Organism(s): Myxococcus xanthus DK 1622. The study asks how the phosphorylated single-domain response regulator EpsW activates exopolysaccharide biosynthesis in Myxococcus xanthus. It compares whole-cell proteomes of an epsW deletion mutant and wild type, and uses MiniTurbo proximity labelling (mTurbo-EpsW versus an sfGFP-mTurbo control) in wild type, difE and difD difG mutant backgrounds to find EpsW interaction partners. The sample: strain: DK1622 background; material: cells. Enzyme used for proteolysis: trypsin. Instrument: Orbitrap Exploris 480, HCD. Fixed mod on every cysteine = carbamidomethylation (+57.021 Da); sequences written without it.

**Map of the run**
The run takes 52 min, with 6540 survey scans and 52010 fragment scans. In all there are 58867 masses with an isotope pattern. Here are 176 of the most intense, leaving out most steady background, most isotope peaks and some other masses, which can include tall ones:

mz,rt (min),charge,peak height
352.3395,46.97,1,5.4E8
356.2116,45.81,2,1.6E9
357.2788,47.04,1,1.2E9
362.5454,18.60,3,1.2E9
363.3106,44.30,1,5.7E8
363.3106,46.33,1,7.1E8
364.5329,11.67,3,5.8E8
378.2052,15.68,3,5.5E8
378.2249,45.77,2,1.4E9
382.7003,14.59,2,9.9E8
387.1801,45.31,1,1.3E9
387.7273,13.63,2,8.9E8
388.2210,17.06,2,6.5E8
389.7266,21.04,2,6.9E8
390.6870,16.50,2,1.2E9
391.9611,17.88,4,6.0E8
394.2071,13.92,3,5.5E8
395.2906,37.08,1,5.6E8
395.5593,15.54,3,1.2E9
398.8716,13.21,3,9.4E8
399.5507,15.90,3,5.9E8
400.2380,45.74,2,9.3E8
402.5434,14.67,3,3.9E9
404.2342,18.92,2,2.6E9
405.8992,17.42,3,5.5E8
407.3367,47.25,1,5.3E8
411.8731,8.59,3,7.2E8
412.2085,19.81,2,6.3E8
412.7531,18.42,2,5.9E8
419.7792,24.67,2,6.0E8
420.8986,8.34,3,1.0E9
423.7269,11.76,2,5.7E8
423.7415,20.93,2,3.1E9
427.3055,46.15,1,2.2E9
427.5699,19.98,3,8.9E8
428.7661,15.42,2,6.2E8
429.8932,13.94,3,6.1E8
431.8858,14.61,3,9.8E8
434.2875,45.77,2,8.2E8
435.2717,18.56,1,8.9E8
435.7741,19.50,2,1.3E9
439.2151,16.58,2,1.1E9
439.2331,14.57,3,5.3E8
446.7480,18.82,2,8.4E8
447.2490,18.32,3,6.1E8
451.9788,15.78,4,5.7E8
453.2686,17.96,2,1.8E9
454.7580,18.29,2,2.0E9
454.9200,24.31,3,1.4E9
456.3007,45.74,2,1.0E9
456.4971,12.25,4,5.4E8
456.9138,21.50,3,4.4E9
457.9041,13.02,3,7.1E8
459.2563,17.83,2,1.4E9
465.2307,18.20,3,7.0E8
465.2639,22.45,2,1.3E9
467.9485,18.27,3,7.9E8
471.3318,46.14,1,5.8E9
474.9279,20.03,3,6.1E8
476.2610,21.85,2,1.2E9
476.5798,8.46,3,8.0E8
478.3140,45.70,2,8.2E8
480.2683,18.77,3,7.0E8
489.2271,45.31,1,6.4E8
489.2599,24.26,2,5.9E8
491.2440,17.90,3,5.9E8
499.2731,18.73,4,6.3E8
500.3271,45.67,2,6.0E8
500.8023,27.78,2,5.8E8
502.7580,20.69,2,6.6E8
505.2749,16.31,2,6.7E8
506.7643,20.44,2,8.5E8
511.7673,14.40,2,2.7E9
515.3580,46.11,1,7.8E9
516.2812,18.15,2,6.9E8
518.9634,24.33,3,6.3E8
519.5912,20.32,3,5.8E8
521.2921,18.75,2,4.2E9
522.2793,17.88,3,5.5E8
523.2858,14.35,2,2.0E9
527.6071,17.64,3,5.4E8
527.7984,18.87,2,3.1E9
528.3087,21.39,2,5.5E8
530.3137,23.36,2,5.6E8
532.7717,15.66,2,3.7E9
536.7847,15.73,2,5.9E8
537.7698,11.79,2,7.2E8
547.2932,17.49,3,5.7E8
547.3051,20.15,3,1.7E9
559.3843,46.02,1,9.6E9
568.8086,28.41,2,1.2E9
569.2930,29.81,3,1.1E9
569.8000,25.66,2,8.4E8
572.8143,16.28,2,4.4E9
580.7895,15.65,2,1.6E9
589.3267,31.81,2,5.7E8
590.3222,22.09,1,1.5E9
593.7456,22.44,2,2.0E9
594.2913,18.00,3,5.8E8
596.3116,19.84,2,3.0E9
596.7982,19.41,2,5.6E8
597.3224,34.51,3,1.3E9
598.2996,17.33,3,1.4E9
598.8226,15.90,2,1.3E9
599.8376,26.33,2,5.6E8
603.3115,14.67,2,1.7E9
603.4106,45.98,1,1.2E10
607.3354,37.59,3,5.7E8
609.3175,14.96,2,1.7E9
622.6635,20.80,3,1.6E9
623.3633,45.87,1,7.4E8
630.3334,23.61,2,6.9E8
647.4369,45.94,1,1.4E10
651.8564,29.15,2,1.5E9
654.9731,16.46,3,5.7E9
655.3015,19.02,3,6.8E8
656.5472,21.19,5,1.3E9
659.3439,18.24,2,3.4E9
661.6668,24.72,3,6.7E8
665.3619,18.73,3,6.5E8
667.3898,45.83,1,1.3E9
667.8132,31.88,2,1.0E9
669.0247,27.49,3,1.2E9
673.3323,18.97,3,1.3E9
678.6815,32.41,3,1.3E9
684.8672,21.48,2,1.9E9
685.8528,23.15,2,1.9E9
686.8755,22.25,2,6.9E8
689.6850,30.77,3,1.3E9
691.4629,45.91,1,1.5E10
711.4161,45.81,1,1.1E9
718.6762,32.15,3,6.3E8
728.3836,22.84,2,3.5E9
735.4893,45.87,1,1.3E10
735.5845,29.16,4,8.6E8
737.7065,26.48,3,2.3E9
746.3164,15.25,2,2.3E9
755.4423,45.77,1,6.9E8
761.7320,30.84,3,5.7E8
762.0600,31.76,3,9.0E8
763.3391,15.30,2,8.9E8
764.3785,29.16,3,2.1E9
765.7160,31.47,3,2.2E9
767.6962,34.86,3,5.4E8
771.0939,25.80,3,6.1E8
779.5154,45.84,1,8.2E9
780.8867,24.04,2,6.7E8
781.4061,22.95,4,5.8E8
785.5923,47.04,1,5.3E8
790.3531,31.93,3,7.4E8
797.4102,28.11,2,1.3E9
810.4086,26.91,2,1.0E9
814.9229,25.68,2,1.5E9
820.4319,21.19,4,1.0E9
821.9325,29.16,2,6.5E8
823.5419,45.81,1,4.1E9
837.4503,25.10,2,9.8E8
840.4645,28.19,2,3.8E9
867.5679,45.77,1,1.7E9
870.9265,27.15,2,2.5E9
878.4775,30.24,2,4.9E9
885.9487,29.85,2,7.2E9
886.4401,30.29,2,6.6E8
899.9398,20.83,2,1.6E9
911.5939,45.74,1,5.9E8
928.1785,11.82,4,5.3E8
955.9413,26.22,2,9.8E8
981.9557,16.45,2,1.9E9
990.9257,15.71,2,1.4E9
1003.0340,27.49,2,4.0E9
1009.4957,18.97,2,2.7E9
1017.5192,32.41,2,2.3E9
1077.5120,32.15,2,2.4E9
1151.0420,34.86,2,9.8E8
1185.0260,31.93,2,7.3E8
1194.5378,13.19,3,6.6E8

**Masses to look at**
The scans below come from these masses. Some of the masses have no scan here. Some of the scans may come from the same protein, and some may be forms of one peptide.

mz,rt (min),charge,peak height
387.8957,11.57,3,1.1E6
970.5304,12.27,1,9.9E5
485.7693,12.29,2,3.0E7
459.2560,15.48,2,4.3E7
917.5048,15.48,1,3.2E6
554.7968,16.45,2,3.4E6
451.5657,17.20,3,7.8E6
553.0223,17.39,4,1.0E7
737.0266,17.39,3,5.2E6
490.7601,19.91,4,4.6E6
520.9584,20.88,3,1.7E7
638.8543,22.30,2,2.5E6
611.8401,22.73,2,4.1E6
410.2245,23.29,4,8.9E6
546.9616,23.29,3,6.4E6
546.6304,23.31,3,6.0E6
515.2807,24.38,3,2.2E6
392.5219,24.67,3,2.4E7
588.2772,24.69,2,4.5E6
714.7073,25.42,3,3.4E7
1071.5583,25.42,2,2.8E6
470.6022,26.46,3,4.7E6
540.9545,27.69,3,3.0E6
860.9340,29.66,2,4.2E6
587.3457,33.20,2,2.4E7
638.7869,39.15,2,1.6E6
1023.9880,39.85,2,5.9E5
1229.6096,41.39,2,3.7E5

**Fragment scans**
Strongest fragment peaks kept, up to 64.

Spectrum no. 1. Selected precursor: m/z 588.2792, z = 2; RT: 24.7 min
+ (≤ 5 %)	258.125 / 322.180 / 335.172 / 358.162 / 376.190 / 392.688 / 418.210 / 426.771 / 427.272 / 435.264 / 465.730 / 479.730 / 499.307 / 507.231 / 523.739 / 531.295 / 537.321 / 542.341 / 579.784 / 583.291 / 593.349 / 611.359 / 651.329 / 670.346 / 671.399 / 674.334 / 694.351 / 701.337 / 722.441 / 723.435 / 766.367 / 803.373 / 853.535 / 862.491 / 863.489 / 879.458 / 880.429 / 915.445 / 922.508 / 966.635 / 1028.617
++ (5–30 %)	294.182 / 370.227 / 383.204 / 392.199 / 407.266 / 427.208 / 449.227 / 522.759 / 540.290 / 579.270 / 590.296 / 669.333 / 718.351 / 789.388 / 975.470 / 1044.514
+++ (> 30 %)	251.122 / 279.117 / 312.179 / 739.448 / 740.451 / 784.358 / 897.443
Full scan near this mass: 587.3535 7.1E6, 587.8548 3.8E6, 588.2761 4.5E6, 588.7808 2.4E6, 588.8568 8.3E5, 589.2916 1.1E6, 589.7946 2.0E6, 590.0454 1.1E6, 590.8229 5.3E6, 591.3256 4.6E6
Putative peptide: MFLDELDHR [confident]
From: Transcriptional regulator, AsnC family (MXAN_0213, Q1DFS8)
Annotation: 251.122 (a2); 897.443 (y7); 312.179 (y2); 784.358 (y6); 279.117 (b2); 669.333 (y5); 1044.514 (y8); 522.759 (y8(2+)); 449.227 (y7(2+)); 540.290 (y4); 579.270 (parent-H2O(2+)); 427.208 (y3); 392.199 (b3); 392.688 (y6(2+)); 335.172 (y5(2+)); 376.190 (FLD internal); 507.231 (b4); 880.429 (y7-NH3); 651.329 (y5-H2O); 358.162 (LDE internal)

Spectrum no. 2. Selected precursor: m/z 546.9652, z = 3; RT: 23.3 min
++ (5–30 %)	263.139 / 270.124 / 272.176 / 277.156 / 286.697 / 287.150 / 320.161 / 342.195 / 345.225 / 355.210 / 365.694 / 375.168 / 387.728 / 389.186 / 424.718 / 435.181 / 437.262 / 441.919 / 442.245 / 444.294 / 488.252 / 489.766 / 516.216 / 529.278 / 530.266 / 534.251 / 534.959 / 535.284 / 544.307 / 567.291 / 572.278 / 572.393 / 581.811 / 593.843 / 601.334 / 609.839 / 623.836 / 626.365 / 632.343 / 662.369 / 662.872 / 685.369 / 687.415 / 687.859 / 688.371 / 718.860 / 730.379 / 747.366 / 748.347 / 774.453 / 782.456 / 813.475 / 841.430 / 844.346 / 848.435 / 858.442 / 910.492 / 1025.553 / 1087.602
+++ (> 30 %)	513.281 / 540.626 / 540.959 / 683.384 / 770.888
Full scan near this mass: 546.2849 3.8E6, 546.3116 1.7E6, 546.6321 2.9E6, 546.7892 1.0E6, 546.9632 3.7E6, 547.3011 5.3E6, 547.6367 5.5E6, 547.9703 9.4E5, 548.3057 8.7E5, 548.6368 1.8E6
Putative peptide: QWHVVDVSDKVLGR isolated at M+1 [confident]
From: Large ribosomal subunit protein uL13 (rplM, Q1DAU5)
Annotation: 540.959 (parent-NH3(3+)); 540.626 (parent-H2O(3+)); 437.262 (y8(2+)); 444.294 (y4); 345.225 (y3); 662.872 (y12(2+) M+1); 662.369 (y12(2+)); 748.347 (b6-NH3); 774.453 (y7); 544.307 (y10(2+)); 286.697 (y5(2+)); 593.843 (y11(2+)); 435.181 (b3-NH3); 572.393 (y5); 287.150 (a2); 534.251 (b4-NH3); 747.366 (b6-H2O); 1087.602 (y10); 441.919 (y12(3+)); 687.415 (y6); 387.728 (y7(2+))

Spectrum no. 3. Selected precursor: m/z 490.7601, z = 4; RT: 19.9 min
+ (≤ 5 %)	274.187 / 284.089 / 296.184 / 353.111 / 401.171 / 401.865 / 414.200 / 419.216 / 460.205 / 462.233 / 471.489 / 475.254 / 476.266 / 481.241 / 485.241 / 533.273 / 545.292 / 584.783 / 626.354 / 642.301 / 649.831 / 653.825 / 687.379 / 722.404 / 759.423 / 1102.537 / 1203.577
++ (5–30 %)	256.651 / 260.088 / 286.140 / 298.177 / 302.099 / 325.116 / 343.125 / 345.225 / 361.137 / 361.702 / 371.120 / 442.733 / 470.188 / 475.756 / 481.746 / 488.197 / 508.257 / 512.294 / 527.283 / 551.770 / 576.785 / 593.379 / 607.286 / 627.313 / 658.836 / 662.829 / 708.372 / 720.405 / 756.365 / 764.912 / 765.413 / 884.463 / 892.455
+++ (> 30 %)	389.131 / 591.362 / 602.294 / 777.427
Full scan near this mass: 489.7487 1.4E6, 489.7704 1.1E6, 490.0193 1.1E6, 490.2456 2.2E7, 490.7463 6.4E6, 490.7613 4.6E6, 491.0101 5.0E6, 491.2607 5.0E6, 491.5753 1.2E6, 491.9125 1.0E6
Putative peptide: TQTTIVLTSMKEDTHVR [confident]
From: Transcriptional regulator, AsnC family (MXAN_0213, Q1DFS8)
Annotation: 602.294 (y10(2+)); 658.836 (y11(2+)); 708.372 (y12(2+)); 551.770 (y9(2+)); 756.365 (y6); 765.413 (y13(2+) M+1); 764.912 (y13(2+)); 256.651 (y4(2+)); 884.463 (y7); 442.733 (y7(2+)); 527.283 (b5-H2O); 512.294 (y4); 508.257 (y8(2+)); 401.865 (y10(3+)); 414.200 (b4-H2O); 626.354 (b6-H2O); 274.187 (y2); 1102.537 (y9); 545.292 (b5); 649.831 (y11-H2O(2+)); 1203.577 (y10)
Probably co-isolated: SDGEVFLGR (2+), giving 260.088 (b3); 345.225 (y3); 389.131 (b4); 488.197 (b5); 591.362 (y5); 720.405 (y6); 777.427 (y7); 892.455 (y8)

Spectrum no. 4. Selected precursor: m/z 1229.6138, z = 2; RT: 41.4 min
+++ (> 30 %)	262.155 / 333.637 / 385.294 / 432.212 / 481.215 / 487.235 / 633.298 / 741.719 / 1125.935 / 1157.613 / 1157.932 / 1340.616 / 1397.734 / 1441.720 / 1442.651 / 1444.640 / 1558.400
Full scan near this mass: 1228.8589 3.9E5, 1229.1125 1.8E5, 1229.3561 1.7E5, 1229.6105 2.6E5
Putative peptide: unassigned

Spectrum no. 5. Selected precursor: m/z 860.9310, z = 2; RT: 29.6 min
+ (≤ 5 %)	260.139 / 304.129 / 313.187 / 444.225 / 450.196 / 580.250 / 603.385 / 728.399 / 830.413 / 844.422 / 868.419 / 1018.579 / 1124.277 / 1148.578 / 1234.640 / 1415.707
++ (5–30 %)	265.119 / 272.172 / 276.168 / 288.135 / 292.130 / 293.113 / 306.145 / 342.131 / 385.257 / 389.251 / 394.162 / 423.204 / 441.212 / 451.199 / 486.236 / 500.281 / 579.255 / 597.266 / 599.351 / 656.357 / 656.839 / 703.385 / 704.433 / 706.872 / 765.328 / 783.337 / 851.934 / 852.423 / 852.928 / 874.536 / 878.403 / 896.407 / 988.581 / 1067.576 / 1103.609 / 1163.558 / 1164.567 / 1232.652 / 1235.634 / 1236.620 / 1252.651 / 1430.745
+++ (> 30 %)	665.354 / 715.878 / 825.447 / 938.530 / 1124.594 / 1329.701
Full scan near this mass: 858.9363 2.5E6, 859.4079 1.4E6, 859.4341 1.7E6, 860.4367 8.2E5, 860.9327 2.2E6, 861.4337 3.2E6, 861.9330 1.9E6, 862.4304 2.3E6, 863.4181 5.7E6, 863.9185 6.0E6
Putative peptide: FGTYQGELPEVDLPR [confident]
From: DUF2804 domain-containing protein (MXAN_6825, Q1CXD1)
Annotation: 825.447 (y7); 1124.594 (y10); 938.530 (y8); 1252.651 (y11); 385.257 (y3); 306.145 (b3); 852.928 (parent-NH3(2+) M+1); 265.119 (TY internal); 1067.576 (y9); 272.172 (y2); 292.130 (YQ internal); 852.423 (parent-NH3(2+)); 288.135 (b3-H2O); 1235.634 (y11-NH3); 451.199 (b4-H2O); 878.403 (b8-H2O); 896.407 (b8); 851.934 (parent-H2O(2+)); 500.281 (y4); 599.351 (y5); 783.337 (b7); 579.255 (b5-H2O); 597.266 (b5); 765.328 (b7-H2O); 1415.707 (y12); 1234.640 (y11-H2O); 868.419 (a8); 728.399 (y6); 450.196 (GTYQ internal)

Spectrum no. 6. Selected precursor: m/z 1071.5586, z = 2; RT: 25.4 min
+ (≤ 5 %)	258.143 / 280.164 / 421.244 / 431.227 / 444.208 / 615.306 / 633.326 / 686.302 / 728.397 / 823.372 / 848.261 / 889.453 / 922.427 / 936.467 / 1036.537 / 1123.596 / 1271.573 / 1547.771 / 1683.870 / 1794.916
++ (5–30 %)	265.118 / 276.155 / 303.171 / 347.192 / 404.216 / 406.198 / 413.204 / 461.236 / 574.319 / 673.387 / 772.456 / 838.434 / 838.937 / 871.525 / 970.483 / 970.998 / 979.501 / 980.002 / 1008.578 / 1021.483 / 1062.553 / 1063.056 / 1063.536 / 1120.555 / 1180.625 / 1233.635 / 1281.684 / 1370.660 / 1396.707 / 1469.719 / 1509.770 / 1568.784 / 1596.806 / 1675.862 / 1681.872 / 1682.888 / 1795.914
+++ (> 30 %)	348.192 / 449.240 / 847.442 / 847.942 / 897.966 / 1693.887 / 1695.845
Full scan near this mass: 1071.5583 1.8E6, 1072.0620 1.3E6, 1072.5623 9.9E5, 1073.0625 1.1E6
Putative peptide: AIYTPSIDTGDHVVVINAEK [confident]
From: Large ribosomal subunit protein uL13 (rplM, Q1DAU5)
Annotation: 847.942 (y16(2+) M+1); 847.442 (y16(2+)); 1693.887 (y16); 897.966 (y17(2+)); 449.240 (b4); 348.192 (b3); 980.002 (y18(2+) M+1); 1396.707 (y13); 265.118 (YT internal); 574.319 (y5); 461.236 (y4); 673.387 (y6); 1063.056 (parent-NH3(2+)); 979.501 (y18(2+)); 1281.684 (y12); 1008.578 (y9); 772.456 (y7); 1062.553 (parent-H2O(2+)); 1795.914 (b17); 838.937 (y16-NH3(2+)); 1682.888 (b16 M+1); 413.204 (PSID internal); 347.192 (y3); 1469.719 (b14); 970.998 (y18-NH3(2+)); 1596.806 (y15); 970.483 (y18-H2O(2+)); 838.434 (y16-H2O(2+)); 1568.784 (b15); 871.525 (y8); 1180.625 (y11); 1681.872 (b16); 1509.770 (y14); 1370.660 (b13); 1675.862 (y16-H2O); 276.155 (y2); 889.453 (b17-H2O(2+)); 1794.916 (y17); 431.227 (b4-H2O); 728.397 (b7-H2O); 258.143 (y2-H2O); 1123.596 (y10); 1271.573 (b12); 421.244 (a4); 633.326 (b6); 615.306 (b6-H2O); 444.208 (y4-NH3)

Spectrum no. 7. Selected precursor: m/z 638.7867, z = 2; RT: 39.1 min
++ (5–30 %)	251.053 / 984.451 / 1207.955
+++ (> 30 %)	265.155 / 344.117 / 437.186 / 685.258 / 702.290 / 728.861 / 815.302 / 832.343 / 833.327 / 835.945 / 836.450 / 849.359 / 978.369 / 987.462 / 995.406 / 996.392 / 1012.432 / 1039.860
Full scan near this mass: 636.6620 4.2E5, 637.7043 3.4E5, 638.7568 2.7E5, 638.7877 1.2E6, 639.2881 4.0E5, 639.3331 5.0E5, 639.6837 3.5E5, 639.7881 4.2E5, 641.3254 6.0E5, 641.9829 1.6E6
Putative peptide: unknown

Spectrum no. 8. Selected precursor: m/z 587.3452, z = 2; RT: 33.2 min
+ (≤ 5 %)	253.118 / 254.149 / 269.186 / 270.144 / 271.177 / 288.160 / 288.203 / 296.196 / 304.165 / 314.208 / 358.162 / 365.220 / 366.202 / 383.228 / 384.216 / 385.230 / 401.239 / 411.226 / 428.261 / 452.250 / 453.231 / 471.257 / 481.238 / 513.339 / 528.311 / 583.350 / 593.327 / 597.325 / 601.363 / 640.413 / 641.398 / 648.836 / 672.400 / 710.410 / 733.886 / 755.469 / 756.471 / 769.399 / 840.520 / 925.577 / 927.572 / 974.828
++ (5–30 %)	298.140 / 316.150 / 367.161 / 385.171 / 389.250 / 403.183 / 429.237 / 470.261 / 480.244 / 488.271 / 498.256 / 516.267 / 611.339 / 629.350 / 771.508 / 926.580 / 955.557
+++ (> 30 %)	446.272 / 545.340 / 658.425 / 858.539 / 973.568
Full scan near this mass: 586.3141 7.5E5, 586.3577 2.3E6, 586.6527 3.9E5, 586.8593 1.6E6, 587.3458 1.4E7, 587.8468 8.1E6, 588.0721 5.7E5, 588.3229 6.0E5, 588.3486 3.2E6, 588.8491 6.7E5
Putative peptide: SLDSLLVGTLR [confident]
From: Transcriptional regulator, AsnC family (MXAN_0213, Q1DFS8)
Annotation: 973.568 (y9); 658.425 (y6); 545.340 (y5); 446.272 (y4); 858.539 (y8); 316.150 (b3); 771.508 (y7); 385.171 (b4-H2O); 498.256 (b5-H2O); 298.140 (b3-H2O); 403.183 (b4); 516.267 (b5); 429.237 (LDSL internal); 488.271 (a5); 389.250 (y3); 955.557 (y9-H2O); 611.339 (b6-H2O); 629.350 (b6); 288.203 (y2); 314.208 (SLL internal); 528.311 (y5-NH3); 296.196 (SLL-H2O internal); 428.261 (y4-H2O); 271.177 (y2-NH3); 641.398 (y6-NH3); 710.410 (b7-H2O); 640.413 (y6-H2O)
Probably co-isolated: VFGIIEPVLGK (2+), giving 304.165 (b3); 513.339 (y5); 755.469 (y7); 925.577 (y9)

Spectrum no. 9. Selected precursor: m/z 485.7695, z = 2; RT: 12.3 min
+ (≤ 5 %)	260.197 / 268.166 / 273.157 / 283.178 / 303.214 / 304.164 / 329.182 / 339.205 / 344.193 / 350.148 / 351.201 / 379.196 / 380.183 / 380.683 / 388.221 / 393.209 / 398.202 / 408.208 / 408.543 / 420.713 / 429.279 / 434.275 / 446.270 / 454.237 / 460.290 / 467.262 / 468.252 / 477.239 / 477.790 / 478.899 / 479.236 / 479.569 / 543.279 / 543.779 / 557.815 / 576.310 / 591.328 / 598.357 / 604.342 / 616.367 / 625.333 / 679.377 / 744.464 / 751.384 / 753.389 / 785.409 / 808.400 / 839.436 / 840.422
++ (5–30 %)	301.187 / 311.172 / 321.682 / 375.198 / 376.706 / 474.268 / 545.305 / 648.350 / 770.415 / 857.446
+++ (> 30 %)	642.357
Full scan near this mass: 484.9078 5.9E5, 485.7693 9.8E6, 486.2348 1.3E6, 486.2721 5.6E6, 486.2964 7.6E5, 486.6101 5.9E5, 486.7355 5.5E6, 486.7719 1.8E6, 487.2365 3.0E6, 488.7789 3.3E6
Putative peptide: LSQPAVAER [confident]
From: Transcriptional regulator, AsnC family (MXAN_0213, Q1DFS8)
Annotation: 642.357 (y6); 376.706 (y7-H2O(2+)); 321.682 (y6(2+)); 301.187 (a3); 375.198 (y3); 311.172 (b3-H2O); 857.446 (y8); 545.305 (y5); 770.415 (y7); 474.268 (y4); 753.389 (y7-NH3); 304.164 (y2); 625.333 (y6-NH3); 840.422 (y8-NH3); 329.182 (b3); 268.166 (PAV internal); 420.713 (y8-NH3(2+)); 273.157 (y5(2+)); 839.436 (y8-H2O); 339.205 (PAVA internal)

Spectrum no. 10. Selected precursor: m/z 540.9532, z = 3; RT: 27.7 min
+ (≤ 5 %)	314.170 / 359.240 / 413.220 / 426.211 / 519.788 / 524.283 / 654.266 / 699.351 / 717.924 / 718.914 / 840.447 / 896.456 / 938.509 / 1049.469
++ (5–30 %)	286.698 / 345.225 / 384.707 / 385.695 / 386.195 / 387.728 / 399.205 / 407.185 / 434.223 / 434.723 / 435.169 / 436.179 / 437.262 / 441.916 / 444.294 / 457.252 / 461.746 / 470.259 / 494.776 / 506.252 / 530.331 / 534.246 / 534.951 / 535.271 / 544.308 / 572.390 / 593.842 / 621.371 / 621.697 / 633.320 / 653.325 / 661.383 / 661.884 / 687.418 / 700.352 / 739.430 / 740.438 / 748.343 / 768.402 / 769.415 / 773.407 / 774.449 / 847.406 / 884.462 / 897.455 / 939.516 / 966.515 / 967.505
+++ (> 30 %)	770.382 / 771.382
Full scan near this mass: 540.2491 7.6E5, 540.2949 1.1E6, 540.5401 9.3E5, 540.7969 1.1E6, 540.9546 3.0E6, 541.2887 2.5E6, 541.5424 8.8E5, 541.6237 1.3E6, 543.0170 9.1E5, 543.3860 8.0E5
Putative peptide: (pyro)-QWHVVDVSDKVLGR [confident]
From: Large ribosomal subunit protein uL13 (rplM, Q1DAU5)
Annotation: 444.294 (y4); 345.225 (y3); 437.262 (y8(2+)); 544.308 (y10(2+)); 748.343 (b6); 593.842 (y11(2+)); 534.246 (b4); 441.916 (y12(3+)); 494.776 (y9(2+)); 774.449 (y7); 534.951 (parent-H2O(3+)); 407.185 (a3); 687.418 (y6); 387.728 (y7(2+)); 847.406 (b7); 572.390 (y5); 286.698 (y5(2+)); 633.320 (b5); 506.252 (a4); 314.170 (VVD internal); 1049.469 (b9)

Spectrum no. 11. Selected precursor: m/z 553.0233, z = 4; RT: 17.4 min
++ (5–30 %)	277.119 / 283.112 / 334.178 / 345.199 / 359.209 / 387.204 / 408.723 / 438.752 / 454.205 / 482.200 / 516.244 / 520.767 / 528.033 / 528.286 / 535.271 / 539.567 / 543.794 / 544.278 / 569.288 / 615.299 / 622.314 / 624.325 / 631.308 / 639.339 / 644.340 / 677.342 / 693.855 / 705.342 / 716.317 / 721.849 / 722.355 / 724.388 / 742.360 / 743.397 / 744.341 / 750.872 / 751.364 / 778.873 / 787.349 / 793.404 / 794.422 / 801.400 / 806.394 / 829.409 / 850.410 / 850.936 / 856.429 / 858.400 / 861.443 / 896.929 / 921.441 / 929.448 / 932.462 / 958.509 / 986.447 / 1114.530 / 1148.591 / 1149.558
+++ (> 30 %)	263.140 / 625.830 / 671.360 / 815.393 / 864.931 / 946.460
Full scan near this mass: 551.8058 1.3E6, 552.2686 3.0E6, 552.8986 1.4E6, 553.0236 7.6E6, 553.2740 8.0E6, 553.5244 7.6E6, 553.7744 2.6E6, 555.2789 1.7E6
Putative peptide: VYAGDTHPHAAQKPAAFEVEA [tentative]
From: Large ribosomal subunit protein uL13 (rplM, Q1DAU5), if the peptide is right
Annotation: 263.140 (b2); 815.393 (y8-H2O); 946.460 (b18(2+)); 516.244 (b10-H2O(2+)); 929.448 (y18-H2O(2+)); 744.341 (b7); 631.308 (b18(3+)); 334.178 (b3); 387.204 (PAAF internal)

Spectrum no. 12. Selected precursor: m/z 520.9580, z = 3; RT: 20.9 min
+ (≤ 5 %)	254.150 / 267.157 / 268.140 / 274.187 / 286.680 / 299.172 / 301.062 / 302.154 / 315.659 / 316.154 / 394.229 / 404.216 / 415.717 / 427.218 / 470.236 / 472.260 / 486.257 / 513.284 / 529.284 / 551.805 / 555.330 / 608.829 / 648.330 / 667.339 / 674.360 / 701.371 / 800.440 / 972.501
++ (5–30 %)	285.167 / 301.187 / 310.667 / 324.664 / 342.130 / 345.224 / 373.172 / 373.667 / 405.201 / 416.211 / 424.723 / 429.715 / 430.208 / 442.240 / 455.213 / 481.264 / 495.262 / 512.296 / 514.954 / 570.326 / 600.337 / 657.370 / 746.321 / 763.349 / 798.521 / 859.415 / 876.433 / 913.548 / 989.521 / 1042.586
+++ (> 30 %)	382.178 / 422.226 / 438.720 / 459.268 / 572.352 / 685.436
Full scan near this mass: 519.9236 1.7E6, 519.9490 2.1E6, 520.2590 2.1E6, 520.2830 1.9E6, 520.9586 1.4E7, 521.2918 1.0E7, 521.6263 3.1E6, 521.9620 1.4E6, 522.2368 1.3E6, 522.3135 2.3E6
Putative peptide: QRHPEDIIINAVR [confident]
From: Large ribosomal subunit protein uL13 (rplM, Q1DAU5)
Annotation: 382.178 (b6(2+)); 572.352 (y5); 685.436 (y6); 459.268 (y4); 438.720 (b7(2+)); 422.226 (b3); 763.349 (b6); 373.667 (b6-NH3(2+)); 913.548 (y8); 373.172 (b6-H2O(2+)); 876.433 (b7); 324.664 (b5(2+)); 495.262 (b8(2+)); 342.130 (PED internal); 798.521 (y7); 285.167 (b2); 570.326 (y10(2+)); 345.224 (y3); 514.954 (parent-H2O(3+)); 989.521 (b8); 430.208 (b7-NH3(2+)); 405.201 (b3-NH3); 429.715 (b7-H2O(2+)); 1042.586 (y9); 746.321 (b6-NH3); 442.240 (y4-NH3); 455.213 (PEDI internal); 268.140 (b2-NH3); 486.257 (b8-H2O(2+)); 315.659 (b5-H2O(2+)); 316.154 (b5-NH3(2+)); 513.284 (y9-NH3(2+)); 394.229 (a3); 274.187 (y2); 555.330 (y5-NH3); 551.805 (b9(2+)); 404.216 (b3-H2O); 286.680 (y5(2+)); 267.157 (b2-H2O); 608.829 (b10(2+)); 299.172 (INA internal)

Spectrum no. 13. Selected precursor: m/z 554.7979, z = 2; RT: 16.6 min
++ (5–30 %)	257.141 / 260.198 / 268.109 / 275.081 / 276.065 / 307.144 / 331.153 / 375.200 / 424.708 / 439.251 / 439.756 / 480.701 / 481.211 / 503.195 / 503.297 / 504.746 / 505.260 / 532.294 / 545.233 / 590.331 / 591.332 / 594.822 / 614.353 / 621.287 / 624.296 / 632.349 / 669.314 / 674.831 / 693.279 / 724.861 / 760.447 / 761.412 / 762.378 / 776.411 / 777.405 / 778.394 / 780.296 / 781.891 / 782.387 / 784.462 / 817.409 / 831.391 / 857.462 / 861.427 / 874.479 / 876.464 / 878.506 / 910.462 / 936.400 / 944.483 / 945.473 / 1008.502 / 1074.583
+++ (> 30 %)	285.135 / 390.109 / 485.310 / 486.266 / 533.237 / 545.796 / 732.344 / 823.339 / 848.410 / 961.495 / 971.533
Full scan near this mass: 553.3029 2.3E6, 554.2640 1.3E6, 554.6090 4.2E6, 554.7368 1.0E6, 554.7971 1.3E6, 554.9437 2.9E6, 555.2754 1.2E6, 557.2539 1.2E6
Putative peptide: HPNAGFPGALK [confident]
From: Large ribosomal subunit protein uL13 (rplM, Q1DAU5)
Annotation: 545.796 (parent-H2O(2+)); 486.266 (y10(2+)); 485.310 (y5); 971.533 (y10); 874.479 (y9); 831.391 (b9-H2O); 331.153 (b3-H2O); 760.447 (y8); 260.198 (y2); 944.483 (b10-H2O); 624.296 (b6); 945.473 (b10-NH3); 857.462 (y9-NH3)
Probably co-isolated: VVDCNLISEEKAER (3+), giving 375.200 (y3); 503.297 (y4); 848.410 (y7); 961.495 (y8); 1074.583 (y9)

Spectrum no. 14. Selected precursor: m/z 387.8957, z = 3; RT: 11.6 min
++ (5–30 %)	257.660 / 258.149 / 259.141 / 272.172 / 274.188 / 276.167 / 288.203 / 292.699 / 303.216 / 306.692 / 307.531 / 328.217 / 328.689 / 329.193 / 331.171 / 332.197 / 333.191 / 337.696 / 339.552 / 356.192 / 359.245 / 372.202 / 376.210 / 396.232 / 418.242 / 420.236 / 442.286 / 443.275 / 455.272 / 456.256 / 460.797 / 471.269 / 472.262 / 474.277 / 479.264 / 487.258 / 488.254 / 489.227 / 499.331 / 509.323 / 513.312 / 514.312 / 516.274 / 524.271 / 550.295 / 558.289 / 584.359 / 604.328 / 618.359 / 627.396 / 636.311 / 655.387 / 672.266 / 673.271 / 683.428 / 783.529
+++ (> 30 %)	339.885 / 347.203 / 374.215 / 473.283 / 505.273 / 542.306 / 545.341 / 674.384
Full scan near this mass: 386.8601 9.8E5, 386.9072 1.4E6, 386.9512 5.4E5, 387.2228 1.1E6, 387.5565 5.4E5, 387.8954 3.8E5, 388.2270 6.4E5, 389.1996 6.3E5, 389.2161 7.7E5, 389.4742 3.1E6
Putative peptide: RKVEVAFGQK [fairly confident]
From: DUF3108 domain-containing protein (MXAN_2637, Q1D917)
Annotation: 550.295 (y5); 479.264 (y4); 513.312 (b4); 332.197 (y3); 683.428 (b6); 258.149 (y2-NH3); 306.692 (b5(2+))

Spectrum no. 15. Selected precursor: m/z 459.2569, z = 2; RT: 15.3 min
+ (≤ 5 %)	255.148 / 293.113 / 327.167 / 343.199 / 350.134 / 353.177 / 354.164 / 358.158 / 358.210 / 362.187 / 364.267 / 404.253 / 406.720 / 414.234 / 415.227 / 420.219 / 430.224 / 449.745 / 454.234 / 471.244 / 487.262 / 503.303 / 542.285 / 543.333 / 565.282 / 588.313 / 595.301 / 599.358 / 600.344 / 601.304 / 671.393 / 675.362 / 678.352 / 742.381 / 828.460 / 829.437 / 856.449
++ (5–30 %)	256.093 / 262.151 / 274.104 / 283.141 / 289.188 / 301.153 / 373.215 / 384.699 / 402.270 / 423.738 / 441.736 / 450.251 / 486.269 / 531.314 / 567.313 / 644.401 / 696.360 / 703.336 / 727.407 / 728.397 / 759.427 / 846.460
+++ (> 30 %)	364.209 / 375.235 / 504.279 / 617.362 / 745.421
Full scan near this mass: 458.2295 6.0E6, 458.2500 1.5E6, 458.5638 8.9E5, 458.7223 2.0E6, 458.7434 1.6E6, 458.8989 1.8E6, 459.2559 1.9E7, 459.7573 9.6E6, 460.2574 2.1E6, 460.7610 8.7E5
Putative peptide: ATQLELSR [confident]
From: Transcriptional regulator, AsnC family (MXAN_0213, Q1DFS8)
Annotation: 617.362 (y5); 745.421 (y6); 504.279 (y4); 364.209 (y6-H2O(2+)); 375.235 (y3); 262.151 (y2); 283.141 (b3-H2O); 728.397 (y6-NH3); 450.251 (parent-H2O(2+)); 301.153 (b3); 727.407 (y6-H2O); 423.738 (y7(2+)); 373.215 (y6(2+)); 486.269 (y4-H2O); 415.227 (y7-NH3(2+)); 828.460 (y7-H2O); 343.199 (TQL internal); 414.234 (b4); 358.210 (y3-NH3); 829.437 (y7-NH3)

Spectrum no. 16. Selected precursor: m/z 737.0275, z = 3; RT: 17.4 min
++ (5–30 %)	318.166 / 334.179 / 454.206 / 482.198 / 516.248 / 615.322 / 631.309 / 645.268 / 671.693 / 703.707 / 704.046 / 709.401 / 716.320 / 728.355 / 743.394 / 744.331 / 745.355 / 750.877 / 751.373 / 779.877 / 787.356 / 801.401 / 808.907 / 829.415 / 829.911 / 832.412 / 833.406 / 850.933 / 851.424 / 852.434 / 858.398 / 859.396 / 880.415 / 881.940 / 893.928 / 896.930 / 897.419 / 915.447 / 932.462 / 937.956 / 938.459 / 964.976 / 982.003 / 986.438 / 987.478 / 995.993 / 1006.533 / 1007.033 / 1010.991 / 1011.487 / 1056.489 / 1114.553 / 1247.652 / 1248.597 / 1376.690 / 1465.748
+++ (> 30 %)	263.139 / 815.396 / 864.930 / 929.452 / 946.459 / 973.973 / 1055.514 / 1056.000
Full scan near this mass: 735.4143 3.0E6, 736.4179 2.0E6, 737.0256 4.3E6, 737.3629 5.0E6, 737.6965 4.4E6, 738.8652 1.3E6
Putative peptide: VYAGDTHPHAAQKPAAFEVEA [confident]
From: Large ribosomal subunit protein uL13 (rplM, Q1DAU5)
Annotation: 973.973 (y19(2+)); 263.139 (b2); 946.459 (b18(2+)); 815.396 (y8-H2O); 929.452 (y18-H2O(2+)); 1055.514 (y20(2+)); 938.459 (y18(2+)); 995.993 (b19(2+)); 1465.748 (y14); 744.331 (b7); 833.406 (y8); 964.976 (y19-H2O(2+)); 852.434 (y16(2+)); 1248.597 (b12); 334.179 (b3); 1376.690 (b13); 987.478 (b19-NH3(2+)); 516.248 (b10-H2O(2+)); 318.166 (y3); 937.956 (b18-NH3(2+)); 881.940 (b17(2+)); 728.355 (b14-H2O(2+))

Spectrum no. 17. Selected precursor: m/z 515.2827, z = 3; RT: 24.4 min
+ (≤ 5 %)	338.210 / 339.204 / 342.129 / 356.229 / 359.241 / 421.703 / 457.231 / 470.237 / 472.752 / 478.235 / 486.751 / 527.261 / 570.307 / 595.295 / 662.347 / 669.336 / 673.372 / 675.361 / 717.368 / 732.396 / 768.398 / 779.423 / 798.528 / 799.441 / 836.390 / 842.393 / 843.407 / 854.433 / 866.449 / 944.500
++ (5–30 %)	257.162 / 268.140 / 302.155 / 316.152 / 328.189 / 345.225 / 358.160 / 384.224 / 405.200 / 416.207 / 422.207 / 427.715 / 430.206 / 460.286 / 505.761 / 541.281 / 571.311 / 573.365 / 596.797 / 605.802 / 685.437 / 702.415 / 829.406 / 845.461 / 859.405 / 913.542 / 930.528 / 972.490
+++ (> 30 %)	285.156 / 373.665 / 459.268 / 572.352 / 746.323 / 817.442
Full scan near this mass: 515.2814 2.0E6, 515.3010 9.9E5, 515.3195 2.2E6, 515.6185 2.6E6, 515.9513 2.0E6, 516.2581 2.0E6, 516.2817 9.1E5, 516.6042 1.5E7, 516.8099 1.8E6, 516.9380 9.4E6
Compared with scan 12, the neutral mass is about 17.03 Da lighter. The peaks in common include that scan's y3, y4, y5, y6, y7 and y8. Shifted by that mass, divided by the ion's charge: scan 12's b2 to 268.140, b3 to 405.200, b5(2+) to 316.152, b6 to 746.323, b6(2+) to 373.665.
Putative peptide: (pyro)-QRHPEDIIINAVR [confident]
From: Large ribosomal subunit protein uL13 (rplM, Q1DAU5)
Annotation: 373.665 (b6(2+)); 572.352 (y5); 285.156 (NAV internal); 459.268 (y4); 746.323 (b6); 859.405 (b7); 685.437 (y6); 430.206 (b7(2+)); 405.200 (b3); 257.162 (y2-NH3); 972.490 (b8); 316.152 (b5(2+)); 913.542 (y8); 268.140 (b2); 358.160 (EDI internal); 345.225 (y3); 798.528 (y7); 342.129 (PED internal); 478.235 (b8-NH3(2+)); 486.751 (b8(2+)); 944.500 (a8)
Probably co-isolated: VLDELTLAR (2+), giving 328.189 (b3); 359.241 (y3); 457.231 (b4); 460.286 (y4); 702.415 (y6); 817.442 (y7); 930.528 (y8)

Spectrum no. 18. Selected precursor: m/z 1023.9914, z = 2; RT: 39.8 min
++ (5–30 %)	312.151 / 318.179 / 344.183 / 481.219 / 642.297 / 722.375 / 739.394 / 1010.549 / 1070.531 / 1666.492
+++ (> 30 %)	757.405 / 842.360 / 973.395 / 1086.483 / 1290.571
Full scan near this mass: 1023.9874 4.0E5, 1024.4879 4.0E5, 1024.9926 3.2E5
Putative peptide: TLELSNVPGVTEDQDMLW [tentative]
From: DUF2804 domain-containing protein (MXAN_6825, Q1CXD1), if the peptide is right
Annotation: 1290.571 (y11); 757.405 (b7); 1010.549 (b10); 344.183 (b3); 739.394 (b7-H2O); 318.179 (y2)

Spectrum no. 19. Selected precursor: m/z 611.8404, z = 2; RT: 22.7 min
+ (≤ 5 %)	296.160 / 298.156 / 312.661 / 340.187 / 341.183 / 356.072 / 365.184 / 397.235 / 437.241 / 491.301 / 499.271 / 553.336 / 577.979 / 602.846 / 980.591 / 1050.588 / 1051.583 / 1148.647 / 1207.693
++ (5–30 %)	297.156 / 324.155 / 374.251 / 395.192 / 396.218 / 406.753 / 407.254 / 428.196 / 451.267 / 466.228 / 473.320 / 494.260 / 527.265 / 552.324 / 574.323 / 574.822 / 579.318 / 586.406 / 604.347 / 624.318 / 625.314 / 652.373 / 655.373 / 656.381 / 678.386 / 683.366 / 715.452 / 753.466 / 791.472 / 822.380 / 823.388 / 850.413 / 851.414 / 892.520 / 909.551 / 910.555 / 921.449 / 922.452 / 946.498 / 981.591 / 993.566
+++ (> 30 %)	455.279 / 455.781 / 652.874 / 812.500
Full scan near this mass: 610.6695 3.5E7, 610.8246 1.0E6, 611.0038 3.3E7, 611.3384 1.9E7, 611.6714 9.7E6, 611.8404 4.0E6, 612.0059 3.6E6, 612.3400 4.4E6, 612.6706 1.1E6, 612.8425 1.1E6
Putative peptide: TQTTIVLTSMK [fairly confident]
From: Transcriptional regulator, AsnC family (MXAN_0213, Q1DFS8)
Annotation: 993.566 (y9); 678.386 (y6); 892.520 (y8); 791.472 (y7); 579.318 (y5); 466.228 (y4); 365.184 (y3)
Probably co-isolated: VPAQMPPEAPPELVAKR (3+), giving 374.251 (y3); 473.320 (y4); 527.265 (b5); 586.406 (y5); 624.318 (b6); 812.500 (y7); 850.413 (b8); 909.551 (y8); 921.449 (b9); 980.591 (y9)

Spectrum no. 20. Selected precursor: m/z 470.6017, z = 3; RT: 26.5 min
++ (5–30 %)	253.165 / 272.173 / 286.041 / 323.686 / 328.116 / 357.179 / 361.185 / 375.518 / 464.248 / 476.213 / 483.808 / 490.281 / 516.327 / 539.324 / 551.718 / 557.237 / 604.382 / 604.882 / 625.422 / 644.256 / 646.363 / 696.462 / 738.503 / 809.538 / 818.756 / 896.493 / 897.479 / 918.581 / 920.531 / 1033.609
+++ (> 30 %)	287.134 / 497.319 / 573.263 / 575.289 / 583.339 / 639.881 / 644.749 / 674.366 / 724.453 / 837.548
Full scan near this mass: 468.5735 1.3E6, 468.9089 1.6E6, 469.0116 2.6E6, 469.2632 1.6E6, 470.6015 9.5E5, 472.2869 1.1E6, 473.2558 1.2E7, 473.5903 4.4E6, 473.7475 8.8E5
Putative peptide: MILRPLLPDDAR [confident]
From: Acetyltransferase, GNAT family (MXAN_3661, Q1D675)
Annotation: 583.339 (y10(2+)); 573.263 (y5); 724.453 (b6); 287.134 (y5(2+)); 639.881 (y11(2+)); 837.548 (b7); 361.185 (y3); 696.462 (a6); 476.213 (y4); 896.493 (y8); 328.116 (PDD internal)

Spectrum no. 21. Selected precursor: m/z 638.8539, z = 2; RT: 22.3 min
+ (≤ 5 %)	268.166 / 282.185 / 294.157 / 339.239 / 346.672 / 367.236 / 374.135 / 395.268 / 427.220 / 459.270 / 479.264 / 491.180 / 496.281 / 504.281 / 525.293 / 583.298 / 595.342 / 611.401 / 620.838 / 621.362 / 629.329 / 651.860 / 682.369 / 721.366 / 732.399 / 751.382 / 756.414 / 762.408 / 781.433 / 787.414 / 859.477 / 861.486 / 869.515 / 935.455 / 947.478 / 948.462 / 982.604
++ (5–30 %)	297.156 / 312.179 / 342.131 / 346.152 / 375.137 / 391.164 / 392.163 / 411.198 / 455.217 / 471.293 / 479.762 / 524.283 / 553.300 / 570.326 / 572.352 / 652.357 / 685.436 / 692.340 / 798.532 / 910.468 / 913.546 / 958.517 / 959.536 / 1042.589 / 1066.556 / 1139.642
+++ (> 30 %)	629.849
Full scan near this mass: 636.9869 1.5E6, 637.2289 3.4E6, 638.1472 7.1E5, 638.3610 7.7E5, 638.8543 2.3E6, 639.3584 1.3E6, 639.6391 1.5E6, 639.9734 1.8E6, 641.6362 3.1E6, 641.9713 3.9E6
Relative to scan 12, this peptide measures about 284.16 Da lighter. Shared peaks include scan 12's y4, y5, y6, y8, y9 and y10(2+).
Putative peptide: HPEDIIINAVR [confident]
From: Large ribosomal subunit protein uL13 (rplM, Q1DAU5)
Annotation: 629.849 (parent-H2O(2+)); 1139.642 (y10); 1042.589 (y9); 570.326 (y10(2+)); 913.546 (y8); 346.152 (b3-H2O); 685.436 (y6); 572.352 (y5); 342.131 (PED internal); 455.217 (PEDI internal); 459.270 (y4)

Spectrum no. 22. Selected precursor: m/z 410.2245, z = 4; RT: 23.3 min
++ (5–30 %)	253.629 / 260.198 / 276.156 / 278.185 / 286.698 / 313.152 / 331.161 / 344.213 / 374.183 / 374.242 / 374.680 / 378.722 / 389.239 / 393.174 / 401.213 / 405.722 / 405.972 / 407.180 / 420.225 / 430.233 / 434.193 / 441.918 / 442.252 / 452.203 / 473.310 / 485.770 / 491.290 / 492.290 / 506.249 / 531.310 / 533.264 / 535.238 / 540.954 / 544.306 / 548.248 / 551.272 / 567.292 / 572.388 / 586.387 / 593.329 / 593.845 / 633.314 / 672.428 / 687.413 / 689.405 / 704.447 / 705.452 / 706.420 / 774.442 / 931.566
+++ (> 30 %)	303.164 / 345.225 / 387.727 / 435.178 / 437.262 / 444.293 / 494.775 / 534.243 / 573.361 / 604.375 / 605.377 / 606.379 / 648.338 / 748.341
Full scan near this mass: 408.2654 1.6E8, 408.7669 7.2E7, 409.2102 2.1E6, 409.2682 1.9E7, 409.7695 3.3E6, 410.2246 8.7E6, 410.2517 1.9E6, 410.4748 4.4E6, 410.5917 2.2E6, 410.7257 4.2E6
Relative to scan 10, this peptide measures about 17.03 Da heavier. The peaks in common include that scan's y6, y7, y7(2+), y8(2+), y9(2+), y10(2+), y11(2+) and y12(3+). Moved by the same mass: scan 10's b4 to 551.272.
Putative peptide: QWHVVDVSDKVLGR [confident]
From: Large ribosomal subunit protein uL13 (rplM, Q1DAU5)
Annotation: 345.225 (y3); 444.293 (y4); 387.727 (y7(2+)); 435.178 (b3-NH3); 494.775 (y9(2+)); 748.341 (b6-NH3); 534.243 (b4-NH3); 437.262 (y8(2+)); 774.442 (y7); 544.306 (y10(2+)); 434.193 (b3-H2O); 286.698 (y5(2+)); 633.314 (b5-NH3); 572.388 (y5); 452.203 (b3); 405.972 (parent-NH3(4+)); 405.722 (parent-H2O(4+)); 374.183 (b6-H2O(2+)); 442.252 (y12(3+) M+1); 687.413 (y6); 344.213 (y6(2+)); 485.770 (y9-H2O(2+)); 313.152 (SDK-H2O internal); 441.918 (y12(3+)); 374.680 (b6-NH3(2+)); 378.722 (y7-H2O(2+)); 533.264 (b4-H2O); 430.233 (VSDK internal); 593.845 (y11(2+)); 551.272 (b4); 278.185 (y5-NH3(2+)); 331.161 (SDK internal)

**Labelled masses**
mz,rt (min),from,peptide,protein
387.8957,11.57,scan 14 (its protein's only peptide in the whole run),RKVEVAFGQK,DUF3108 domain-containing protein (Q1D917) (rests on one peptide)
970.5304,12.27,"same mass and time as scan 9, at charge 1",LSQPAVAER,"Transcriptional regulator, AsnC family (Q1DFS8)"
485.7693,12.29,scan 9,LSQPAVAER,"Transcriptional regulator, AsnC family (Q1DFS8)"
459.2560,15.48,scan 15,ATQLELSR,"Transcriptional regulator, AsnC family (Q1DFS8)"
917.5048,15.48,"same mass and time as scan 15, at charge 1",ATQLELSR,"Transcriptional regulator, AsnC family (Q1DFS8)"
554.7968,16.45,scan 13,HPNAGFPGALK,rplM
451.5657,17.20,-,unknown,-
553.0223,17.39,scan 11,VYAGDTHPHAAQKPAAFEVEA (uncertain),"rplM, if the peptide is right"
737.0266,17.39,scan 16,VYAGDTHPHAAQKPAAFEVEA,rplM
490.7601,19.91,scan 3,TQTTIVLTSMKEDTHVR,"Transcriptional regulator, AsnC family (Q1DFS8)"
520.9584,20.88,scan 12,QRHPEDIIINAVR,rplM
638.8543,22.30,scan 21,HPEDIIINAVR,rplM
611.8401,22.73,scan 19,TQTTIVLTSMK,"Transcriptional regulator, AsnC family (Q1DFS8)"
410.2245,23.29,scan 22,QWHVVDVSDKVLGR,rplM
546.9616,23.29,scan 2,QWHVVDVSDKVLGR isolated at M+1,rplM
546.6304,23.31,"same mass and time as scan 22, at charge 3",QWHVVDVSDKVLGR,rplM
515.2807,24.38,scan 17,(pyro)-QRHPEDIIINAVR,rplM
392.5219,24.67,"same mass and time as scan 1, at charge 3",MFLDELDHR,"Transcriptional regulator, AsnC family (Q1DFS8)"
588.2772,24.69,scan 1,MFLDELDHR,"Transcriptional regulator, AsnC family (Q1DFS8)"
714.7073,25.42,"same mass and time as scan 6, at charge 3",AIYTPSIDTGDHVVVINAEK,rplM
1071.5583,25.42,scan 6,AIYTPSIDTGDHVVVINAEK,rplM
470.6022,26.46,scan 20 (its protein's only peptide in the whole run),MILRPLLPDDAR,"Acetyltransferase, GNAT family (Q1D675) (rests on one peptide)"
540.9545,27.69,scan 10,(pyro)-QWHVVDVSDKVLGR,rplM
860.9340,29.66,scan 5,FGTYQGELPEVDLPR,DUF2804 domain-containing protein (Q1CXD1)
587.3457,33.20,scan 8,SLDSLLVGTLR,"Transcriptional regulator, AsnC family (Q1DFS8)"
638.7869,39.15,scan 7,unknown,-
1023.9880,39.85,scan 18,TLELSNVPGVTEDQDMLW (uncertain),"DUF2804 domain-containing protein (Q1CXD1), if the peptide is right"
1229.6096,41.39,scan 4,unknown,-

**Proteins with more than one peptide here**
- Scans 1, 3, 8, 9, 15 and 19: 6 peptides of Transcriptional regulator, AsnC family (MXAN_0213, Q1DFS8). These scans cover residues 1-9, 20-27, 31-39, 115-125 and 133-149 of its 158 residues.
- Scans 2, 6, 10, 12, 13, 16, 17, 21 and 22: 6 peptides of Large ribosomal subunit protein uL13 (rplM, Q1DAU5). These scans cover residues 19-32, 47-66, 82-92, 101-113 and 131-151 of its 151 residues. Scan 11 may belong here too.